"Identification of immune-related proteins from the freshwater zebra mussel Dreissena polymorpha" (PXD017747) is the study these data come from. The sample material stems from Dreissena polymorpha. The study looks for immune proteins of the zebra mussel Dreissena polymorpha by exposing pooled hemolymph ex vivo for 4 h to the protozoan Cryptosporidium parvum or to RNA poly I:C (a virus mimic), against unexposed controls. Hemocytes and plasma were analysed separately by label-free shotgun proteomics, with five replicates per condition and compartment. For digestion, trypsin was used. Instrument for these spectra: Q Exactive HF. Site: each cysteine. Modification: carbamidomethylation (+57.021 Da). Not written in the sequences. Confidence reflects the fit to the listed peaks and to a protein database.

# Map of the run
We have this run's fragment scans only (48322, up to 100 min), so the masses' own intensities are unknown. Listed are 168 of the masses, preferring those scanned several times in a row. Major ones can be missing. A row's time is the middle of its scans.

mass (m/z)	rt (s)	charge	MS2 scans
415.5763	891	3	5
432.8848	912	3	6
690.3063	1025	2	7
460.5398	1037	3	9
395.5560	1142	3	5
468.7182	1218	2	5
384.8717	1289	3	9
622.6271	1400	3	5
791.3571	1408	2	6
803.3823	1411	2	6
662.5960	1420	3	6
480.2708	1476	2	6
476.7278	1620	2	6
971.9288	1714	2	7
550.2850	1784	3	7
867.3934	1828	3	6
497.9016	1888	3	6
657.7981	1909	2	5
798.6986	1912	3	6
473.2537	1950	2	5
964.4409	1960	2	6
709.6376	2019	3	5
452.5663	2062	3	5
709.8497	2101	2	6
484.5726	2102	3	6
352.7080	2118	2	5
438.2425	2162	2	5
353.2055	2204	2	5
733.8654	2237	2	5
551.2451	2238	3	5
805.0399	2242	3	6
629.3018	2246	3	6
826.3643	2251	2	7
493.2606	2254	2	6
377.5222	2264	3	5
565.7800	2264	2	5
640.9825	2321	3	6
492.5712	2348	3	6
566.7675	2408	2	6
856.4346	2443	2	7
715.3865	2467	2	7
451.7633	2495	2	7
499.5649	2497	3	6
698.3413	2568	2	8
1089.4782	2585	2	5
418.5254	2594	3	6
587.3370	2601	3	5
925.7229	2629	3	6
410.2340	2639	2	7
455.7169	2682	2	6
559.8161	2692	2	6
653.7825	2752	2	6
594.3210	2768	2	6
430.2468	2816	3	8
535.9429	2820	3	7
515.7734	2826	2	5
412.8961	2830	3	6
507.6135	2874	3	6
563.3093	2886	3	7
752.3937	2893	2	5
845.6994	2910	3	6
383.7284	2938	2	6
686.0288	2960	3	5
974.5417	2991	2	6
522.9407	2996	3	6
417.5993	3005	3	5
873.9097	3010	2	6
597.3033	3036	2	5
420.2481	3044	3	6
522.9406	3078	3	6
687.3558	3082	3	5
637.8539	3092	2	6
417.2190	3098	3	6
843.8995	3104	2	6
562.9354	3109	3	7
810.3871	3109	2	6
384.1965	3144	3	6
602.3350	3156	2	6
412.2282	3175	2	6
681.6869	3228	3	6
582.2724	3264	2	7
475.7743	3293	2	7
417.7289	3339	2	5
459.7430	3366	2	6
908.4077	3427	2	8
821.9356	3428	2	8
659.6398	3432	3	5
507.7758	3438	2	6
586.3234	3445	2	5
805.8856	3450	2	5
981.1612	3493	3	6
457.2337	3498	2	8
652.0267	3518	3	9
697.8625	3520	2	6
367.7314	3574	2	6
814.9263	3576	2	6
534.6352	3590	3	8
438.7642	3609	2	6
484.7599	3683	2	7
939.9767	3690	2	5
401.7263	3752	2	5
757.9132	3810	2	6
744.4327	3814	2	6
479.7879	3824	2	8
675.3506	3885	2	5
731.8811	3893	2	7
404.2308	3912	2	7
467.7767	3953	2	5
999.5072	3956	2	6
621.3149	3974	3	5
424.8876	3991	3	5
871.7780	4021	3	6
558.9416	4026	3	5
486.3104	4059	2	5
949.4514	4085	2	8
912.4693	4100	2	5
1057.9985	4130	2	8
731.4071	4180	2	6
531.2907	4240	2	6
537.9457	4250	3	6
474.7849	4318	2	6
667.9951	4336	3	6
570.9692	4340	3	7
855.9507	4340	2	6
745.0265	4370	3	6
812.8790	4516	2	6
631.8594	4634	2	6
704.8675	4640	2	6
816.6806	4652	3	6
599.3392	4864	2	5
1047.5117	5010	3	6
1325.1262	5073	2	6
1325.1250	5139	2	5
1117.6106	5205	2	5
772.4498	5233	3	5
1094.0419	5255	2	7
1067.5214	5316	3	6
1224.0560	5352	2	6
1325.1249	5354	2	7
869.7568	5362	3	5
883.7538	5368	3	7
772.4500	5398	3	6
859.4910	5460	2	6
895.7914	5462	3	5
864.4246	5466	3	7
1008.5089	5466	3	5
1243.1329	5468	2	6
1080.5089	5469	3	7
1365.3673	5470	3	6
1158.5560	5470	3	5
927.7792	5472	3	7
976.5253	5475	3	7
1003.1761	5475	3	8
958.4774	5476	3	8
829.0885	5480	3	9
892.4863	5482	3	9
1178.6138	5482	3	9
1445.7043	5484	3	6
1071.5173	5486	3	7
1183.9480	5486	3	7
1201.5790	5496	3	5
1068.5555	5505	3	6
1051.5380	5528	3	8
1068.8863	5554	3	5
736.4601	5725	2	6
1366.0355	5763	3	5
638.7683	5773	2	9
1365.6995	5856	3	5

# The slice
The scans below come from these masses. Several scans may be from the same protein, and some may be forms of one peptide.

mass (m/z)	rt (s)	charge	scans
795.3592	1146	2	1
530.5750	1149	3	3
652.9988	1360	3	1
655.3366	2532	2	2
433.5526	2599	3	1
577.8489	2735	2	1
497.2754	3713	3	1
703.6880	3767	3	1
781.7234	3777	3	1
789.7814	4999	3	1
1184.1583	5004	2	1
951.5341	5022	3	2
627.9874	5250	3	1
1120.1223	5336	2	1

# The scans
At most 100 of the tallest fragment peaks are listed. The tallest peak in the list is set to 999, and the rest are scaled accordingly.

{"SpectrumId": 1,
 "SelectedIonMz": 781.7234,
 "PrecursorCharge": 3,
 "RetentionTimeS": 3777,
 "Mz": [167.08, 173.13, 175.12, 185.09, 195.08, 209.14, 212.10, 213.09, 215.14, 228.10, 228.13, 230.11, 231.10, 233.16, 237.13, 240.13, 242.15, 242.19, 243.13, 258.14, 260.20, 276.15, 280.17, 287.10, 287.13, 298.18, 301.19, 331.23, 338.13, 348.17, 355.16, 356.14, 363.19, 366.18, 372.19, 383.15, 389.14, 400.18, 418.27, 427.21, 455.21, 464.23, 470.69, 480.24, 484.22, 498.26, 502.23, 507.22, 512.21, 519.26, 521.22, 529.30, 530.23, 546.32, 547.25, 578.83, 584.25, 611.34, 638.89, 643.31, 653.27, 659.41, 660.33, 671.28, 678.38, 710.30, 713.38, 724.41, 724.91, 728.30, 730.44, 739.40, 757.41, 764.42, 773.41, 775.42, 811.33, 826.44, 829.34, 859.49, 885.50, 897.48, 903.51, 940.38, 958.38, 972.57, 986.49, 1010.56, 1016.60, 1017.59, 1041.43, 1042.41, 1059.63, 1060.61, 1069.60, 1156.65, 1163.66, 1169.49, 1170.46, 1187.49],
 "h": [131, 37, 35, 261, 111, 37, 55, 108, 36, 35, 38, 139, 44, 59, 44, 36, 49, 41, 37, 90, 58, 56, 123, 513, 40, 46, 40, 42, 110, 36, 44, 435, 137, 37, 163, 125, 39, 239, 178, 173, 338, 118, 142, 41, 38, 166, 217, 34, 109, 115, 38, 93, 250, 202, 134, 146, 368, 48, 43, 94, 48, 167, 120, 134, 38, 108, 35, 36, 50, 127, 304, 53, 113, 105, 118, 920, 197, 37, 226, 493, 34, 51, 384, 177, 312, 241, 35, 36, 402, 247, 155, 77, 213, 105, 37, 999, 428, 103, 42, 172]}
Interpretation: SMHVESGTETQPSIEAIQSAIK
Reliability: 99%
Could also be: none found
Source protein: PPM-type phosphatase domain-containing protein (DPMN_093680, A0A9D4L4B5)
Interpreted peaks: int. PS-H2O at 167.08, int. PS at 185.09, int. HV-CO at 209.14, int. TQ-H2O at 212.10, int. TE-H2O at 213.09, int. IE-CO at 215.14, int. TQ at 230.11, int. TE at 231.10, int. HV at 237.13, int. IQ at 242.15, y2-H2O at 242.19, int. IE at 243.13, y2 at 260.20, int. PSI-H2O at 280.17, int. QSA at 287.13, int. PSI at 298.18, y3 at 331.23, b3-H2O at 338.13, int. HVE-H2O at 348.17, b3 at 356.14, int. HVE at 366.18, y4 at 418.27, a4 at 427.21, b4 at 455.21, b9-H2O^2+ at 470.69, int. PSIEA at 498.26, b10-H2O^2+ at 521.22, y5-NH3 at 529.30, b10^2+ at 530.23, y5 at 546.32, y11^2+ at 578.83, b5 at 584.25, b6-H2O at 653.27, y6 at 659.41, b6 at 671.28, b7-H2O at 710.30, b7 at 728.30, y7 at 730.44, b8-H2O at 811.33, b8 at 829.34, y8 at 859.49, b9-H2O at 940.38, b9 at 958.38, y9 at 972.57, b10-H2O at 1041.43, y11 at 1156.65, b11-H2O at 1169.49, b11-NH3 at 1170.46, b11 at 1187.49

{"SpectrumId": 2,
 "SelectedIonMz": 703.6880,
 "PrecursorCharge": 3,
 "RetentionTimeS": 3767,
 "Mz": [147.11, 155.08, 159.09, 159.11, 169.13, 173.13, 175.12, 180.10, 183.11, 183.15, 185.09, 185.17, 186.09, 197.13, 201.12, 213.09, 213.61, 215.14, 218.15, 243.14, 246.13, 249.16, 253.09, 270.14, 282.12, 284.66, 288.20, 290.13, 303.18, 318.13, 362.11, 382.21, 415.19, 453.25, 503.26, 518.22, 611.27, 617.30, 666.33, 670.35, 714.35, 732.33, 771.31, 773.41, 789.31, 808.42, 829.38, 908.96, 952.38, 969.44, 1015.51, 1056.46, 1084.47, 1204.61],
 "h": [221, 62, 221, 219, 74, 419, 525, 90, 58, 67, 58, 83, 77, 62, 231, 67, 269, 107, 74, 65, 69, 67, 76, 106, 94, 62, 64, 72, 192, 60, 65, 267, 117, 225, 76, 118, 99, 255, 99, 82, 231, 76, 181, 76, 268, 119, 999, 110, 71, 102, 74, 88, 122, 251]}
Interpretation: LM[Oxidation]QEPVPGINAIPDEQNAR at M+1
Reliability: 90%
Could also be: none found
Source protein: UBC core domain-containing protein (DPMN_121112, A0A9D4JQT1)
Interpreted peaks: y1 at 175.12, b2-CH4SO at 197.13, int. PGIN at 382.21, y7^2+ at 415.19, int. PGINA at 453.25, b4 at 518.22, y5 at 617.30, b6 at 714.35, y6 at 732.33, y7 at 829.38

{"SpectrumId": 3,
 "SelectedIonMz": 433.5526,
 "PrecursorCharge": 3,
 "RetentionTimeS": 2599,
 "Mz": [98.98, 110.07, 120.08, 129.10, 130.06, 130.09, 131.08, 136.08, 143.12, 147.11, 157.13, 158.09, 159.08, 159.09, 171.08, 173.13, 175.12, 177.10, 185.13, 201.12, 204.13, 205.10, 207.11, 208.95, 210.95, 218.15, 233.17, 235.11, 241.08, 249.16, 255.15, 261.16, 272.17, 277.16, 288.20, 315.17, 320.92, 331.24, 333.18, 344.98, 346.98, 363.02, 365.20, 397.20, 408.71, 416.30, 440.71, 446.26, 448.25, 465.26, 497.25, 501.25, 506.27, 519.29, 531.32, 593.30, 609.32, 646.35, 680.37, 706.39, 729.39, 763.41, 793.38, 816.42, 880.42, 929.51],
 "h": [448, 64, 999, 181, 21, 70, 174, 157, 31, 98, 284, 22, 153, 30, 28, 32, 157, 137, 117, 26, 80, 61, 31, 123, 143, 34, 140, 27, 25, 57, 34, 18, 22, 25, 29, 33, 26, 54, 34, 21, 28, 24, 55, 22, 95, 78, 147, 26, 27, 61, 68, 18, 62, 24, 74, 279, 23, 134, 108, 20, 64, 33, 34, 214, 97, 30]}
Interpretation: TGFLSM[Oxidation]DDKLR
Reliability: 99%
Could also be: none found
Source protein: PPM-type phosphatase domain-containing protein (DPMN_093680, A0A9D4L4B5)
Interpreted peaks: immonium F at 120.08, a2 at 131.08, y1-NH3 at 158.09, b2 at 159.08, y1 at 175.12, y2 at 288.20, y5-NH3^2+ at 315.17, y6-CH4SO^2+ at 365.20, y6^2+ at 397.20, y7-CH4SO^2+ at 408.71, y3 at 416.30, y7^2+ at 440.71, y8-CH4SO^2+ at 465.26, y8^2+ at 497.25, y4 at 531.32, y5 at 646.35, y6-CH4SO at 729.39, y6 at 793.38, y7-CH4SO at 816.42, y7 at 880.42
Apparently also in the isolation window: TGISFSPR (2+), giving y4 at 506.27, y5 at 593.30, y6 at 706.39, y7 at 763.41

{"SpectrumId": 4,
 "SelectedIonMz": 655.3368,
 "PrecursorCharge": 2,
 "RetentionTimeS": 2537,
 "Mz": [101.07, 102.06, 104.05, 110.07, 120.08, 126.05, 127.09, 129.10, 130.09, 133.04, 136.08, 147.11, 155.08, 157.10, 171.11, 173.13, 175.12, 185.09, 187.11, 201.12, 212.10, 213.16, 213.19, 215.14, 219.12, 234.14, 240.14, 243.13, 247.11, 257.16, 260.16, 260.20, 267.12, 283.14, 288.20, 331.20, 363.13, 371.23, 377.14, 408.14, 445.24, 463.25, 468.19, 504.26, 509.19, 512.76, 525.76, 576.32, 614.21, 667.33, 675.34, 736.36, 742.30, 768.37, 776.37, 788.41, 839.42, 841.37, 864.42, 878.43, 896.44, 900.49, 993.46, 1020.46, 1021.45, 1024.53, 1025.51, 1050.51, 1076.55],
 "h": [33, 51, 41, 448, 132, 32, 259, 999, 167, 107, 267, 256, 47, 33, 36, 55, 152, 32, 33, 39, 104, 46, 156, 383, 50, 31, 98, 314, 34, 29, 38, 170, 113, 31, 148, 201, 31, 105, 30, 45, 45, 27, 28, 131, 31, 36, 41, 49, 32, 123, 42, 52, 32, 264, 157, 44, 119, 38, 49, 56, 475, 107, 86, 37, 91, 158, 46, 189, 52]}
Interpretation: unassigned

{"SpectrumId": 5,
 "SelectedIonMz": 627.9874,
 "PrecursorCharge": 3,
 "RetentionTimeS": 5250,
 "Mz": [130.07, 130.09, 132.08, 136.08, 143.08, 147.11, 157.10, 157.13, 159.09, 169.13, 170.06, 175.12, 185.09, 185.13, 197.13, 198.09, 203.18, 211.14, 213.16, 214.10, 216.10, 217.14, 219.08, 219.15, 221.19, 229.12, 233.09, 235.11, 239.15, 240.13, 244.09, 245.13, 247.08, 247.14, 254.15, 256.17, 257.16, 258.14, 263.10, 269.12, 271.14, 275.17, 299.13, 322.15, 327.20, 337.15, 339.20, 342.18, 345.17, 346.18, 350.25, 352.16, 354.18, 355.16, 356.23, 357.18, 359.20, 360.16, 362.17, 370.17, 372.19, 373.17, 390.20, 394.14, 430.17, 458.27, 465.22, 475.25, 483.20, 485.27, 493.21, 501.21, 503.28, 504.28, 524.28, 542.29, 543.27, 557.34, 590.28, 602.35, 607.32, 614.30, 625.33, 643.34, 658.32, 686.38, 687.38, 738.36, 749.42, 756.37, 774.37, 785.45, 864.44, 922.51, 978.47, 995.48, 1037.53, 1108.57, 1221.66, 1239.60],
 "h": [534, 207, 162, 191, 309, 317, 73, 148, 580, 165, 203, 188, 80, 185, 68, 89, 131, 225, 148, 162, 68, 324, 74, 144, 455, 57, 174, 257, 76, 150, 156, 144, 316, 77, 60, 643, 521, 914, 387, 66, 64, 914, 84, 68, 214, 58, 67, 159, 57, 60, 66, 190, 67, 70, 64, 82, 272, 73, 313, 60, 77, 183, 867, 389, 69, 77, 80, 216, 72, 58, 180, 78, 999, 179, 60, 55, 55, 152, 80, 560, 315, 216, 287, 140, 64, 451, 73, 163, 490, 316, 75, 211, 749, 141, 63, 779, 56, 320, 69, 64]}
Interpretation: AALAGGTTMIMDFVLDQK
Reliability: 99%
Could also be: none found
Source protein: dihydropyrimidinase (DPMN_006551, A0A9D4MVN4)
Interpreted peaks: y1-NH3 at 130.09, b2 at 143.08, y1 at 147.11, int. AL-CO at 157.13, int. AL at 185.13, int. GGT-H2O at 198.09, int. VL at 213.16, int. GGT at 216.10, int. MI-CO at 217.14, int. MD-CO at 219.08, int. FV-CO at 219.15, int. LD at 229.12, int. TM at 233.09, int. DF-CO at 235.11, int. DQ at 244.09, int. MI at 245.13, int. MD at 247.08, int. FV at 247.14, b3 at 256.17, y2-H2O at 257.16, y2-NH3 at 258.14, int. DF at 263.10, y2 at 275.17, b4 at 327.20, int. TMI at 346.18, int. LDQ at 357.18, int. IMD at 360.16, int. DFV at 362.17, y3-H2O at 372.19, y3-NH3 at 373.17, y3 at 390.20, int. MDF at 394.14, int. DFVL at 475.25, y4-H2O at 485.27, int. MDFV at 493.21, y4 at 503.28, b7-H2O at 524.28, b7 at 542.29, y5 at 602.35, b8-H2O at 625.33, b8 at 643.34, y6 at 749.42, b9-H2O at 756.37, b9 at 774.37, y7 at 864.44, y8 at 995.48, y9 at 1108.57, y10 at 1239.60

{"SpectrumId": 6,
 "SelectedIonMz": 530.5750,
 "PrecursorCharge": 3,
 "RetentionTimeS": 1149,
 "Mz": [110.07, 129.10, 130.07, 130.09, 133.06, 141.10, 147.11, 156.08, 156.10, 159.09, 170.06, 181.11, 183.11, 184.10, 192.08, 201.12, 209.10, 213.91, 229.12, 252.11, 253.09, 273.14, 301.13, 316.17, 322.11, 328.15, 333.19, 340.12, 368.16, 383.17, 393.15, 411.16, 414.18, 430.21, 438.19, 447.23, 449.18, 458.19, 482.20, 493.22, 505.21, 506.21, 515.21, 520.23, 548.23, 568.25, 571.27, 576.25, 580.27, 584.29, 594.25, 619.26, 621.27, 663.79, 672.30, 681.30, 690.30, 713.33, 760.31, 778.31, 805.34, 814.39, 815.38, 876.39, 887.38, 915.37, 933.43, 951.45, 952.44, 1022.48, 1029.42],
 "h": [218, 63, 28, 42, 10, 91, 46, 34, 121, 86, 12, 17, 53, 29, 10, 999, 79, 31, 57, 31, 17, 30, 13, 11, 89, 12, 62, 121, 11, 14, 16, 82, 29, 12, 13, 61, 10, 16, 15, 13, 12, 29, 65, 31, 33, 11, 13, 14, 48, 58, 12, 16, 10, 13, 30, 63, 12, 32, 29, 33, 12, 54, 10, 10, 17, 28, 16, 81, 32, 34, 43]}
Interpretation: DISDHAHTEHNWK
Reliability: 99%
Could also be: none found
Source protein: Uncharacterized protein (DPMN_104996, A0A9D4K1J1)
Interpreted peaks: immonium H at 110.07, y1-H2O at 129.10, y1-NH3 at 130.09, y1 at 147.11, immonium W at 159.09, int. HA-CO at 181.11, a2 at 201.12, int. HA at 209.10, b2 at 229.12, int. HN at 252.11, int. DH at 253.09, int. NW-CO at 273.14, int. NW at 301.13, y2-NH3 at 316.17, int. SDH-H2O at 322.11, y2 at 333.19, int. SDH at 340.12, int. SDHA at 411.16, y3-NH3 at 430.21, int. HNW at 438.19, y3 at 447.23, int. TEHN at 482.20, int. HTEH at 505.21, y9-H2O^2+ at 571.27, y9^2+ at 580.27, y4 at 584.29, b6-H2O at 621.27, y11-H2O^2+ at 672.30, y11^2+ at 681.30, y5 at 713.33, y6 at 814.39, y7-H2O at 933.43, y7 at 951.45, y8 at 1022.48

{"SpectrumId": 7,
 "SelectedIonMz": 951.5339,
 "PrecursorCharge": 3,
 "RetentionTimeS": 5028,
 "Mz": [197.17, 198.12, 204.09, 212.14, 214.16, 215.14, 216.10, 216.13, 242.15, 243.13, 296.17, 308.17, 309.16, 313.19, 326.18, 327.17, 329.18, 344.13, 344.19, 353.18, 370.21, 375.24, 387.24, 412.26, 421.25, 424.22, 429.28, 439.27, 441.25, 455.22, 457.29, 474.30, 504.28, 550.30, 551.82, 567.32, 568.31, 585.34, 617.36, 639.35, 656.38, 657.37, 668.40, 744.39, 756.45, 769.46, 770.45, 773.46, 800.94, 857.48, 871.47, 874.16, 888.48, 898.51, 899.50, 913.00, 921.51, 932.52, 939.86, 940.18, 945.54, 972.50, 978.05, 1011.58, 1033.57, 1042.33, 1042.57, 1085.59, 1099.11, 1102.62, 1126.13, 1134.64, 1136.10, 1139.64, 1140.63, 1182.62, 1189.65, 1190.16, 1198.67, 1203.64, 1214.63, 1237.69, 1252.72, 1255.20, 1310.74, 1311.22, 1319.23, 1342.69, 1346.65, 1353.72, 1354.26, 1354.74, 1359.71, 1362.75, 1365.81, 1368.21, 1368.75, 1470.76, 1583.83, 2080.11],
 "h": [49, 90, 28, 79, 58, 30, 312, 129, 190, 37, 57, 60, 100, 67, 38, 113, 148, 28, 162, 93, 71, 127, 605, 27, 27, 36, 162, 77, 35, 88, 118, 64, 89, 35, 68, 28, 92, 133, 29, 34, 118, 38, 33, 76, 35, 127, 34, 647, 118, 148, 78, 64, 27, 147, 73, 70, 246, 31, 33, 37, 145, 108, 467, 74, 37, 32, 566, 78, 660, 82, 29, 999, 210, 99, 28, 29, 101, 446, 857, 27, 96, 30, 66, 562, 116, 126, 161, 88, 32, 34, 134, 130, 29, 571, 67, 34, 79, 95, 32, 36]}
Interpretation: KSQLQALEIQLLQQELTDLREVTR
Reliability: 99%
Could also be: none found
Source protein: Uncharacterized protein (DPMN_104996, A0A9D4K1J1)
Interpreted peaks: b2-H2O at 198.12, int. QL-CO at 214.16, int. LT at 215.14, int. SQ at 216.10, b2 at 216.13, int. QL at 242.15, int. LE at 243.13, int. LQA at 313.19, b3-H2O at 326.18, b3-NH3 at 327.17, int. SQL at 329.18, b3 at 344.19, int. QLQ at 370.21, y3 at 375.24, y6^2+ at 387.24, a4 at 429.28, b4-H2O at 439.27, b8-NH3^2+ at 441.25, b4 at 457.29, y4 at 504.28, y9^2+ at 551.82, b5-H2O at 567.32, b5-NH3 at 568.31, b5 at 585.34, b6-NH3 at 639.35, b6 at 656.38, y12^2+ at 744.39, y6-NH3 at 756.45, b7 at 769.46, y6 at 773.46, y13^2+ at 800.94, y14^2+ at 857.48, y7-NH3 at 871.47, y7 at 888.48, b8 at 898.51, y15-NH3^2+ at 913.00, y15^2+ at 921.51, b16^2+ at 932.52, prec-H2O^3+ at 945.54, y8-NH3 at 972.50, y16^2+ at 978.05, b9 at 1011.58, y17-H2O^2+ at 1033.57, y17^2+ at 1042.57, y9-NH3 at 1085.59, y18^2+ at 1099.11, y9 at 1102.62, y19-NH3^2+ at 1126.13, y19^2+ at 1134.64, b10 at 1139.64, y20-H2O^2+ at 1189.65, y20-NH3^2+ at 1190.16, y20^2+ at 1198.67, y10-NH3 at 1214.63, b11 at 1252.72, y21^2+ at 1255.20, y22-NH3^2+ at 1310.74, y22^2+ at 1319.23, y11-NH3 at 1342.69, y23-H2O^2+ at 1353.72, y11 at 1359.71, y23^2+ at 1362.75, b12 at 1365.81, y12-NH3 at 1470.76, y13-NH3 at 1583.83, b18 at 2080.11

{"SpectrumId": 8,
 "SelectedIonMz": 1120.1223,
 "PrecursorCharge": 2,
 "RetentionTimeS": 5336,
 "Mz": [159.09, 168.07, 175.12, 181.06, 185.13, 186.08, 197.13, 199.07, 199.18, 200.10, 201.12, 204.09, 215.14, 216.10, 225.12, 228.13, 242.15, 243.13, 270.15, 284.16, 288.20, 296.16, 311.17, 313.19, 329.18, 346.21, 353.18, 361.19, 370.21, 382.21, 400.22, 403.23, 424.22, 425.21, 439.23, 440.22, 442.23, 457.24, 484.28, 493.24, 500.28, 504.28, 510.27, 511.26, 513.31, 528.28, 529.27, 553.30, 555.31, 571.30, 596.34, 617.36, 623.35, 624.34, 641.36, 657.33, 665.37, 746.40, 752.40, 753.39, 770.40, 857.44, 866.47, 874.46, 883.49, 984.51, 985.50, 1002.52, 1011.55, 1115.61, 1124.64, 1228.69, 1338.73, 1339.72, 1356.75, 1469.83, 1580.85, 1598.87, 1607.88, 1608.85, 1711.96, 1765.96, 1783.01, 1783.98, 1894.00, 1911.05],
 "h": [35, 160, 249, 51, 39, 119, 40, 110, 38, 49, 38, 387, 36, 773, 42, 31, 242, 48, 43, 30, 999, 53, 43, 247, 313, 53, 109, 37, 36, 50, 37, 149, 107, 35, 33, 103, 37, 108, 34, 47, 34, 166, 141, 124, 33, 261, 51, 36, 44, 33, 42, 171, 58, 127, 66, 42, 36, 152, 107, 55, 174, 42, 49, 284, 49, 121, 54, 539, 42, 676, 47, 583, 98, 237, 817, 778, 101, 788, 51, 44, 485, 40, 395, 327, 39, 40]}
Interpretation: SQLQALEIQLLQQELTDLR
Reliability: 99%
Could also be: none found
Source protein: Uncharacterized protein (DPMN_104996, A0A9D4K1J1)
Interpreted peaks: y1 at 175.12, int. AL at 185.13, int. LT-H2O at 197.13, b2-NH3 at 199.07, int. QA at 200.10, int. LT at 215.14, b2 at 216.10, int. LE-H2O at 225.12, int. QL at 242.15, int. LE at 243.13, y2 at 288.20, b3-H2O at 311.17, int. LQA at 313.19, b3 at 329.18, int. QLQ at 370.21, y3 at 403.23, b4-H2O at 439.23, b4-NH3 at 440.22, int. QALE at 442.23, b4 at 457.24, a5 at 500.28, y4 at 504.28, b5-H2O at 510.27, b5-NH3 at 511.26, b5 at 528.28, y5 at 617.36, b6-H2O at 623.35, b6-NH3 at 624.34, b6 at 641.36, y6 at 746.40, b7-H2O at 752.40, b7-NH3 at 753.39, b7 at 770.40, y7-NH3 at 857.44, b8-NH3 at 866.47, y7 at 874.46, b8 at 883.49, y8-H2O at 984.51, y8-NH3 at 985.50, y8 at 1002.52, b9 at 1011.55, y9 at 1115.61, b10 at 1124.64, y10 at 1228.69, y11-H2O at 1338.73, y11-NH3 at 1339.72, y11 at 1356.75, y12 at 1469.83, y13 at 1598.87, y14 at 1711.96, y15-NH3 at 1765.96, y15 at 1783.01, y16 at 1911.05

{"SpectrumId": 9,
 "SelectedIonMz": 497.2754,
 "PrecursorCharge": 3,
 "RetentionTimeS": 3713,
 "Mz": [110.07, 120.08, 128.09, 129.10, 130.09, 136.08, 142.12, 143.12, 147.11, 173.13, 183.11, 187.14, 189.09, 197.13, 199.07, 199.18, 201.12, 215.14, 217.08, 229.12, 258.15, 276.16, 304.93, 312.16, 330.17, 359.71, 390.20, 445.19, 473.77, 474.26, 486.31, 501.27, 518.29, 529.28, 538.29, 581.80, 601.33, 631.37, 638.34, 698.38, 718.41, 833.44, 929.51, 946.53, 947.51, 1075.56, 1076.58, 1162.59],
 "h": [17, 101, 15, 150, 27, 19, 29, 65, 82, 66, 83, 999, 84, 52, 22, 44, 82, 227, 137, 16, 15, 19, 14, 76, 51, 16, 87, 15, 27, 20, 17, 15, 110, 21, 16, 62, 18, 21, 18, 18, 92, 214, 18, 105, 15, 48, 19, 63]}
Interpretation: TLLSEIDSIKNEK
Reliability: 99%
Could also be: none found
Source protein: Fibrinogen C-terminal domain-containing protein (DPMN_184635, A0A9D4DJI0)
Interpreted peaks: y1-H2O at 129.10, y1-NH3 at 130.09, y1 at 147.11, int. LS-CO at 173.13, int. LS-H2O at 183.11, a2 at 187.14, int. SE-CO at 189.09, b2-H2O at 197.13, int. SE-H2O at 199.07, int. LS at 201.12, b2 at 215.14, int. SE at 217.08, int. ID at 229.12, y2-H2O at 258.15, y2 at 276.16, int. LSE-H2O at 312.16, int. LSE at 330.17, y6^2+ at 359.71, y3 at 390.20, int. SEID at 445.19, y8^2+ at 473.77, y4-NH3 at 501.27, y4 at 518.29, y9-H2O^2+ at 529.28, y9^2+ at 538.29, y10^2+ at 581.80, y5 at 631.37, y11^2+ at 638.34, y6 at 718.41, y7 at 833.44, y8-NH3 at 929.51, y8 at 946.53, y9 at 1075.56, y10 at 1162.59

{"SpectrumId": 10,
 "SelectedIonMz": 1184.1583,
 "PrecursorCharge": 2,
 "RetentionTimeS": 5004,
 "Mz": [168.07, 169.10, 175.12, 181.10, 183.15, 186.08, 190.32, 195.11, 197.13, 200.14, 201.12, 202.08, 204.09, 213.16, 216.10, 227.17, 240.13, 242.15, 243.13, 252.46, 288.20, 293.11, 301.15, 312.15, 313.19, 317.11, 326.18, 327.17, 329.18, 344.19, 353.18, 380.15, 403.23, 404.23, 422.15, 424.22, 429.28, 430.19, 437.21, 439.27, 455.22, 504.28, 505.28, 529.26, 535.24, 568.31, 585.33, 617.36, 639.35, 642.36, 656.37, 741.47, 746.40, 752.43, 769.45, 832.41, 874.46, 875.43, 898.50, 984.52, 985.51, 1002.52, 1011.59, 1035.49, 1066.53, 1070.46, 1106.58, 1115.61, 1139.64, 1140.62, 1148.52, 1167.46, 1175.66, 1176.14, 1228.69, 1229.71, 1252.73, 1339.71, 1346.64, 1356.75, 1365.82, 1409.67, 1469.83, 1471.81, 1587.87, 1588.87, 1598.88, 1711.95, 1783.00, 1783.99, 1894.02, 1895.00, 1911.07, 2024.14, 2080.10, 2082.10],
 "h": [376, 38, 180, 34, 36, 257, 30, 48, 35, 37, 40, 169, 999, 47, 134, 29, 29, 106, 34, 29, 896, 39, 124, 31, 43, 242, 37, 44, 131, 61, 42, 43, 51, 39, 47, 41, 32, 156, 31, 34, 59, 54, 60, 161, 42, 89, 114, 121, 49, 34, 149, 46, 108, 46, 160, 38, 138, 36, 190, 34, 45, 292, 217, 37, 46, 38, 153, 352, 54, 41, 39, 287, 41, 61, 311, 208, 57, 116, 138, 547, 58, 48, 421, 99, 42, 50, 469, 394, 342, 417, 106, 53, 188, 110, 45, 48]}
Relative to scan 8, this peptide measures about 128.07 Da heavier. Recurring here: that scan's y9, y10, y11, y12, y13, y14, y15 and y16. Moved by the same mass: that scan's b6 to 769.45 (b7 here), b9 to 1139.64 (b10 here), b10 to 1252.73 (b11 here).
Interpretation: KSQLQALEIQLLQQELTDLR
Reliability: 90%
Could also be: none found
Source protein: Uncharacterized protein (DPMN_104996, A0A9D4K1J1)
Interpreted peaks: y1 at 175.12, int. SQ at 216.10, int. LL at 227.17, int. QL at 242.15, int. LE at 243.13, y2 at 288.20, int. LQA at 313.19, b3-H2O at 326.18, b3-NH3 at 327.17, int. SQL at 329.18, b3 at 344.19, y3 at 403.23, b4-H2O at 439.27, y4 at 504.28, b5-NH3 at 568.31, b5 at 585.33, y5 at 617.36, b6-NH3 at 639.35, b6 at 656.37, y6 at 746.40, b7-NH3 at 752.43, b7 at 769.45, y7 at 874.46, b8 at 898.50, y8-H2O at 984.52, y8-NH3 at 985.51, y8 at 1002.52, b9 at 1011.59, y9 at 1115.61, b10 at 1139.64, prec-NH3^2+ at 1175.66, y10 at 1228.69, b11 at 1252.73, y11-NH3 at 1339.71, y11 at 1356.75, b12 at 1365.82, y12 at 1469.83, y13 at 1598.88, y14 at 1711.95, y15 at 1783.00, y15 isotope at 1783.99, y16-NH3 at 1894.02, y16 at 1911.07, y17 at 2024.14

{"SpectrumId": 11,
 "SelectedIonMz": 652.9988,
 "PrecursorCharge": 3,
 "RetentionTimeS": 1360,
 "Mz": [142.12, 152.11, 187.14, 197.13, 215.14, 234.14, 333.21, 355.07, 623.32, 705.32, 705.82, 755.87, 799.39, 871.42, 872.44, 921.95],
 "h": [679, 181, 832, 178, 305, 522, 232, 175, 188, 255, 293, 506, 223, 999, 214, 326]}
Interpretation: LTGSSGQVVRHDEEQVSK at M+1
Reliability: 90%
Could also be: none found
Source protein: Fibrinogen C-terminal domain-containing protein (DPMN_184635, A0A9D4DJI0)
Interpreted peaks: a2 at 187.14, b2-H2O at 197.13, b2 at 215.14, y2 at 234.14, y3 at 333.21, y13^2+ at 755.87, y14^2+ at 799.39, y16^2+ at 871.42, y17^2+ at 921.95

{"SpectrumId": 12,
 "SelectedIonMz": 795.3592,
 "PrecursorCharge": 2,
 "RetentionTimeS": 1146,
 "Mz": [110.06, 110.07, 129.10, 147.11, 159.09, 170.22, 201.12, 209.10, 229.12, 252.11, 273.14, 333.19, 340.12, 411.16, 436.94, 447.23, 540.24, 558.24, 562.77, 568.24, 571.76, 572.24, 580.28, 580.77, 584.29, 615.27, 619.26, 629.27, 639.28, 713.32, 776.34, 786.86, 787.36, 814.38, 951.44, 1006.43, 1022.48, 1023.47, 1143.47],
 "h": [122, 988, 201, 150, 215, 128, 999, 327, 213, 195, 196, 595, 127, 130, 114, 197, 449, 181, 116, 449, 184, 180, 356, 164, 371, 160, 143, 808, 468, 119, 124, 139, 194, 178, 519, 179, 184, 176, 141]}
Same neutral mass as scan 6, at another charge and at about the same time. Shared peaks include that scan's y1, y2, y3, y4, y6, y7, y8 and y9^2+.
Interpretation: DISDHAHTEHNWK
Reliability: 99%
Could also be: none found
Source protein: Uncharacterized protein (DPMN_104996, A0A9D4K1J1)
Interpreted peaks: immonium H at 110.07, y1-H2O at 129.10, y1 at 147.11, immonium W at 159.09, a2 at 201.12, int. HA at 209.10, b2 at 229.12, int. HN at 252.11, y2 at 333.19, int. SDH at 340.12, int. SDHA at 411.16, y3 at 447.23, a5 at 540.24, b5 at 568.24, y9-NH3^2+ at 571.76, b10^2+ at 572.24, y9^2+ at 580.28, y4 at 584.29, b11^2+ at 629.27, b6 at 639.28, b7 at 776.34, prec-NH3^2+ at 786.86, prec-NH3^2+ isotope at 787.36, y6 at 814.38, y7 at 951.44, b9 at 1006.43, y8 at 1022.48, b10 at 1143.47

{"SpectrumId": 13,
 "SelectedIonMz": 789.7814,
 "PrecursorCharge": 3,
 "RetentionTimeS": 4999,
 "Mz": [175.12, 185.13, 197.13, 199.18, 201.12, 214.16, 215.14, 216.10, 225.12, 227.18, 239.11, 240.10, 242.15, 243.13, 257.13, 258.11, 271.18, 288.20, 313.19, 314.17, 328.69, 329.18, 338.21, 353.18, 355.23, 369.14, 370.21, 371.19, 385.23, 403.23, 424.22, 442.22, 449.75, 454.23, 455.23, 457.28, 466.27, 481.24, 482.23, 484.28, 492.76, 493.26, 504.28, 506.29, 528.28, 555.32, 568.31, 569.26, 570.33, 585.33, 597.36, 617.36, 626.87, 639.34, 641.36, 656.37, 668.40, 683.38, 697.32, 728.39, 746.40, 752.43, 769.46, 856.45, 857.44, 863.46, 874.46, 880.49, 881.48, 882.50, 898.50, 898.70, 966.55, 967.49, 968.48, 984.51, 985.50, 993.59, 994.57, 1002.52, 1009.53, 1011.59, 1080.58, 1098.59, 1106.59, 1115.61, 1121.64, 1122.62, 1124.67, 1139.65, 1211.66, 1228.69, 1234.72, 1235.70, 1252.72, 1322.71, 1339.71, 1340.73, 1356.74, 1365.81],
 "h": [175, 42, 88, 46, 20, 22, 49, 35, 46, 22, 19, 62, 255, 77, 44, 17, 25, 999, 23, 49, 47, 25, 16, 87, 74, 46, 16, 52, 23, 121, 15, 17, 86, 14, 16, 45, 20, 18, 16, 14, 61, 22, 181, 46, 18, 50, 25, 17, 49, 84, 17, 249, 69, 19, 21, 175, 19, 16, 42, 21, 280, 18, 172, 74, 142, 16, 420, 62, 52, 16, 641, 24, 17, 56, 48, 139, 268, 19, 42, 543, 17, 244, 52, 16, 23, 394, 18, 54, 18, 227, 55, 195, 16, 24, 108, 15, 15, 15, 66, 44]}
Same neutral mass as scan 10, in a different charge state and at about the same time. Shared peaks include scan 10's y4, y5, y6, y7, y8, y9, y10 and y11.
Interpretation: KSQLQALEIQLLQQELTDLR
Reliability: 99%
Could also be: none found
Source protein: Uncharacterized protein (DPMN_104996, A0A9D4K1J1)
Interpreted peaks: y1 at 175.12, int. AL at 185.13, int. LT-H2O at 197.13, int. LL-CO at 199.18, int. QL-CO at 214.16, int. LT at 215.14, int. SQ at 216.10, int. LE-H2O at 225.12, int. LL at 227.18, int. QE-H2O at 240.10, int. QL at 242.15, int. LE at 243.13, int. QQ at 257.13, int. QE at 258.11, y2-NH3 at 271.18, y2 at 288.20, int. LQA at 313.19, int. ALE at 314.17, b6^2+ at 328.69, int. SQL at 329.18, int. EIQ-H2O at 353.18, int. IQL at 355.23, int. QLQ at 370.21, int. EIQ at 371.19, b7^2+ at 385.23, y3 at 403.23, b8^2+ at 449.75, b4 at 457.28, y8-H2O^2+ at 492.76, y8-NH3^2+ at 493.26, y4 at 504.28, b9^2+ at 506.29, b5-NH3 at 568.31, b10^2+ at 570.33, b5 at 585.33, y5 at 617.36, b11^2+ at 626.87, b6-NH3 at 639.34, b6 at 656.37, y6-H2O at 728.39, y6 at 746.40, b7-NH3 at 752.43, b7 at 769.46, y7-H2O at 856.45, y7-NH3 at 857.44, y7 at 874.46, b8-H2O at 880.49, b8-NH3 at 881.48, b8 at 898.50, y8-H2O at 984.51, y8-NH3 at 985.50, y8 at 1002.52, b9 at 1011.59, y9-NH3 at 1098.59, y9 at 1115.61, b10-H2O at 1121.64, b10-NH3 at 1122.62, b10 at 1139.65, y10-NH3 at 1211.66, y10 at 1228.69, b11-H2O at 1234.72, b11-NH3 at 1235.70, b11 at 1252.72, y11-NH3 at 1339.71, y11 at 1356.74, b12 at 1365.81

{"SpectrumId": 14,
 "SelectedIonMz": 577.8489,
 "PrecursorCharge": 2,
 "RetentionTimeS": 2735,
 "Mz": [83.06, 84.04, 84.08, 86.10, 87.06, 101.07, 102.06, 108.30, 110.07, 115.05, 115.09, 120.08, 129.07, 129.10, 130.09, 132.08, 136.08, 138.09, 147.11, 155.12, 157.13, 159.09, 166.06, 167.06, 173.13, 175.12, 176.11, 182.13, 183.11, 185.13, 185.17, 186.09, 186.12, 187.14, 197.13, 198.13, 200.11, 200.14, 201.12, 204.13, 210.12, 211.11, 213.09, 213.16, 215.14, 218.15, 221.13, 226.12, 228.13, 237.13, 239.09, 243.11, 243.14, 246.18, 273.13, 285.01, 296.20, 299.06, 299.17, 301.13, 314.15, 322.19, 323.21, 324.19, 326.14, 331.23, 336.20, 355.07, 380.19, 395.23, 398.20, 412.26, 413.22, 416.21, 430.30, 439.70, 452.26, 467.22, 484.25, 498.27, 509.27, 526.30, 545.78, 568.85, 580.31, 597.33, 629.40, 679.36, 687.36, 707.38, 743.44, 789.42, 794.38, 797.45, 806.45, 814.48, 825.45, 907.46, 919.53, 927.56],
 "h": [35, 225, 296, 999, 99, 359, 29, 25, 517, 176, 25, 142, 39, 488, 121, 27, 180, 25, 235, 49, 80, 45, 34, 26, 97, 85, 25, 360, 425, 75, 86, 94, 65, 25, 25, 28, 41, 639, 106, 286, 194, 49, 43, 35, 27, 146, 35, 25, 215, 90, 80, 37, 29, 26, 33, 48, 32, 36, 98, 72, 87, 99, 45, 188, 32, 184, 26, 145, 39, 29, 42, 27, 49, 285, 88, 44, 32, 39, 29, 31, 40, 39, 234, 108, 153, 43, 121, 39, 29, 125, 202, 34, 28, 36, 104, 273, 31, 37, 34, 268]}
Interpretation: QVLANAQVLAK
Reliability: 99%
Could also be: none found
Source protein: Serine hydroxymethyltransferase (DPMN_026357, A0A9D4RE75)
Interpreted peaks: immonium Q-NH3 at 84.04, immonium K-NH3 at 84.08, immonium L/I at 86.10, immonium N at 87.06, a1 at 101.07, y1-H2O at 129.10, y1-NH3 at 130.09, y1 at 147.11, int. LA-CO at 157.13, int. LA at 185.13, int. VL-CO at 185.17, int. AN at 186.09, a2 at 200.14, y2-NH3 at 201.12, b2-H2O at 210.12, b2-NH3 at 211.11, int. VL at 213.16, y2 at 218.15, b2 at 228.13, int. LAN at 299.17, int. NAQ at 314.15, b3-H2O at 323.21, b3-NH3 at 324.19, y3 at 331.23, b4-NH3 at 395.23, b4 at 412.26, int. NAQV at 413.22, y4 at 430.30, b5-NH3 at 509.27, b5 at 526.30, prec-H2O^2+ at 568.85, b6-NH3 at 580.31, b6 at 597.33, y6 at 629.40, b7-H2O at 707.38, y7 at 743.44, y8-NH3 at 797.45, b8-H2O at 806.45, y8 at 814.48, b9-H2O at 919.53, y9 at 927.56

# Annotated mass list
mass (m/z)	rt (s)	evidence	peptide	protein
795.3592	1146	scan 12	DISDHAHTEHNWK	Uncharacterized protein (A0A9D4K1J1)
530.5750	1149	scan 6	DISDHAHTEHNWK	Uncharacterized protein (A0A9D4K1J1)
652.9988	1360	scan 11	LTGSSGQVVRHDEEQVSK at M+1	Fibrinogen C-terminal domain-containing protein (A0A9D4DJI0)
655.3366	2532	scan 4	no label	-
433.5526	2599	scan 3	TGFLSM[Oxidation]DDKLR	PPM-type phosphatase domain-containing protein (A0A9D4L4B5)
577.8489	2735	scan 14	QVLANAQVLAK	Serine hydroxymethyltransferase (A0A9D4RE75)
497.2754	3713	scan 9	TLLSEIDSIKNEK	Fibrinogen C-terminal domain-containing protein (A0A9D4DJI0)
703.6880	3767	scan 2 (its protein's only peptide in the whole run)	LM[Oxidation]QEPVPGINAIPDEQNAR at M+1	UBC core domain-containing protein (A0A9D4JQT1) (rests on one peptide)
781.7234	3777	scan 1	SMHVESGTETQPSIEAIQSAIK	PPM-type phosphatase domain-containing protein (A0A9D4L4B5)
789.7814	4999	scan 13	KSQLQALEIQLLQQELTDLR	Uncharacterized protein (A0A9D4K1J1)
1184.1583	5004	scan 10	KSQLQALEIQLLQQELTDLR	Uncharacterized protein (A0A9D4K1J1)
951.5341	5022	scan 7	KSQLQALEIQLLQQELTDLREVTR	Uncharacterized protein (A0A9D4K1J1)
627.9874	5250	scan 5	AALAGGTTMIMDFVLDQK	dihydropyrimidinase (A0A9D4MVN4)
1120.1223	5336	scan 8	SQLQALEIQLLQQELTDLR	Uncharacterized protein (A0A9D4K1J1)

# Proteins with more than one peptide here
- Scans 1 and 3: 2 peptides of PPM-type phosphatase domain-containing protein (DPMN_093680, A0A9D4L4B5). These scans cover residues 86-118 of its 394 residues.
- Scans 6, 7, 8, 10, 12 and 13: 4 peptides of Uncharacterized protein (DPMN_104996, A0A9D4K1J1). These scans cover residues 7-30 and 52-64 of its 122 residues.
- Scans 9 and 11: 2 peptides of Fibrinogen C-terminal domain-containing protein (DPMN_184635, A0A9D4DJI0). These scans cover residues 73-90 and 157-169 of its 513 residues.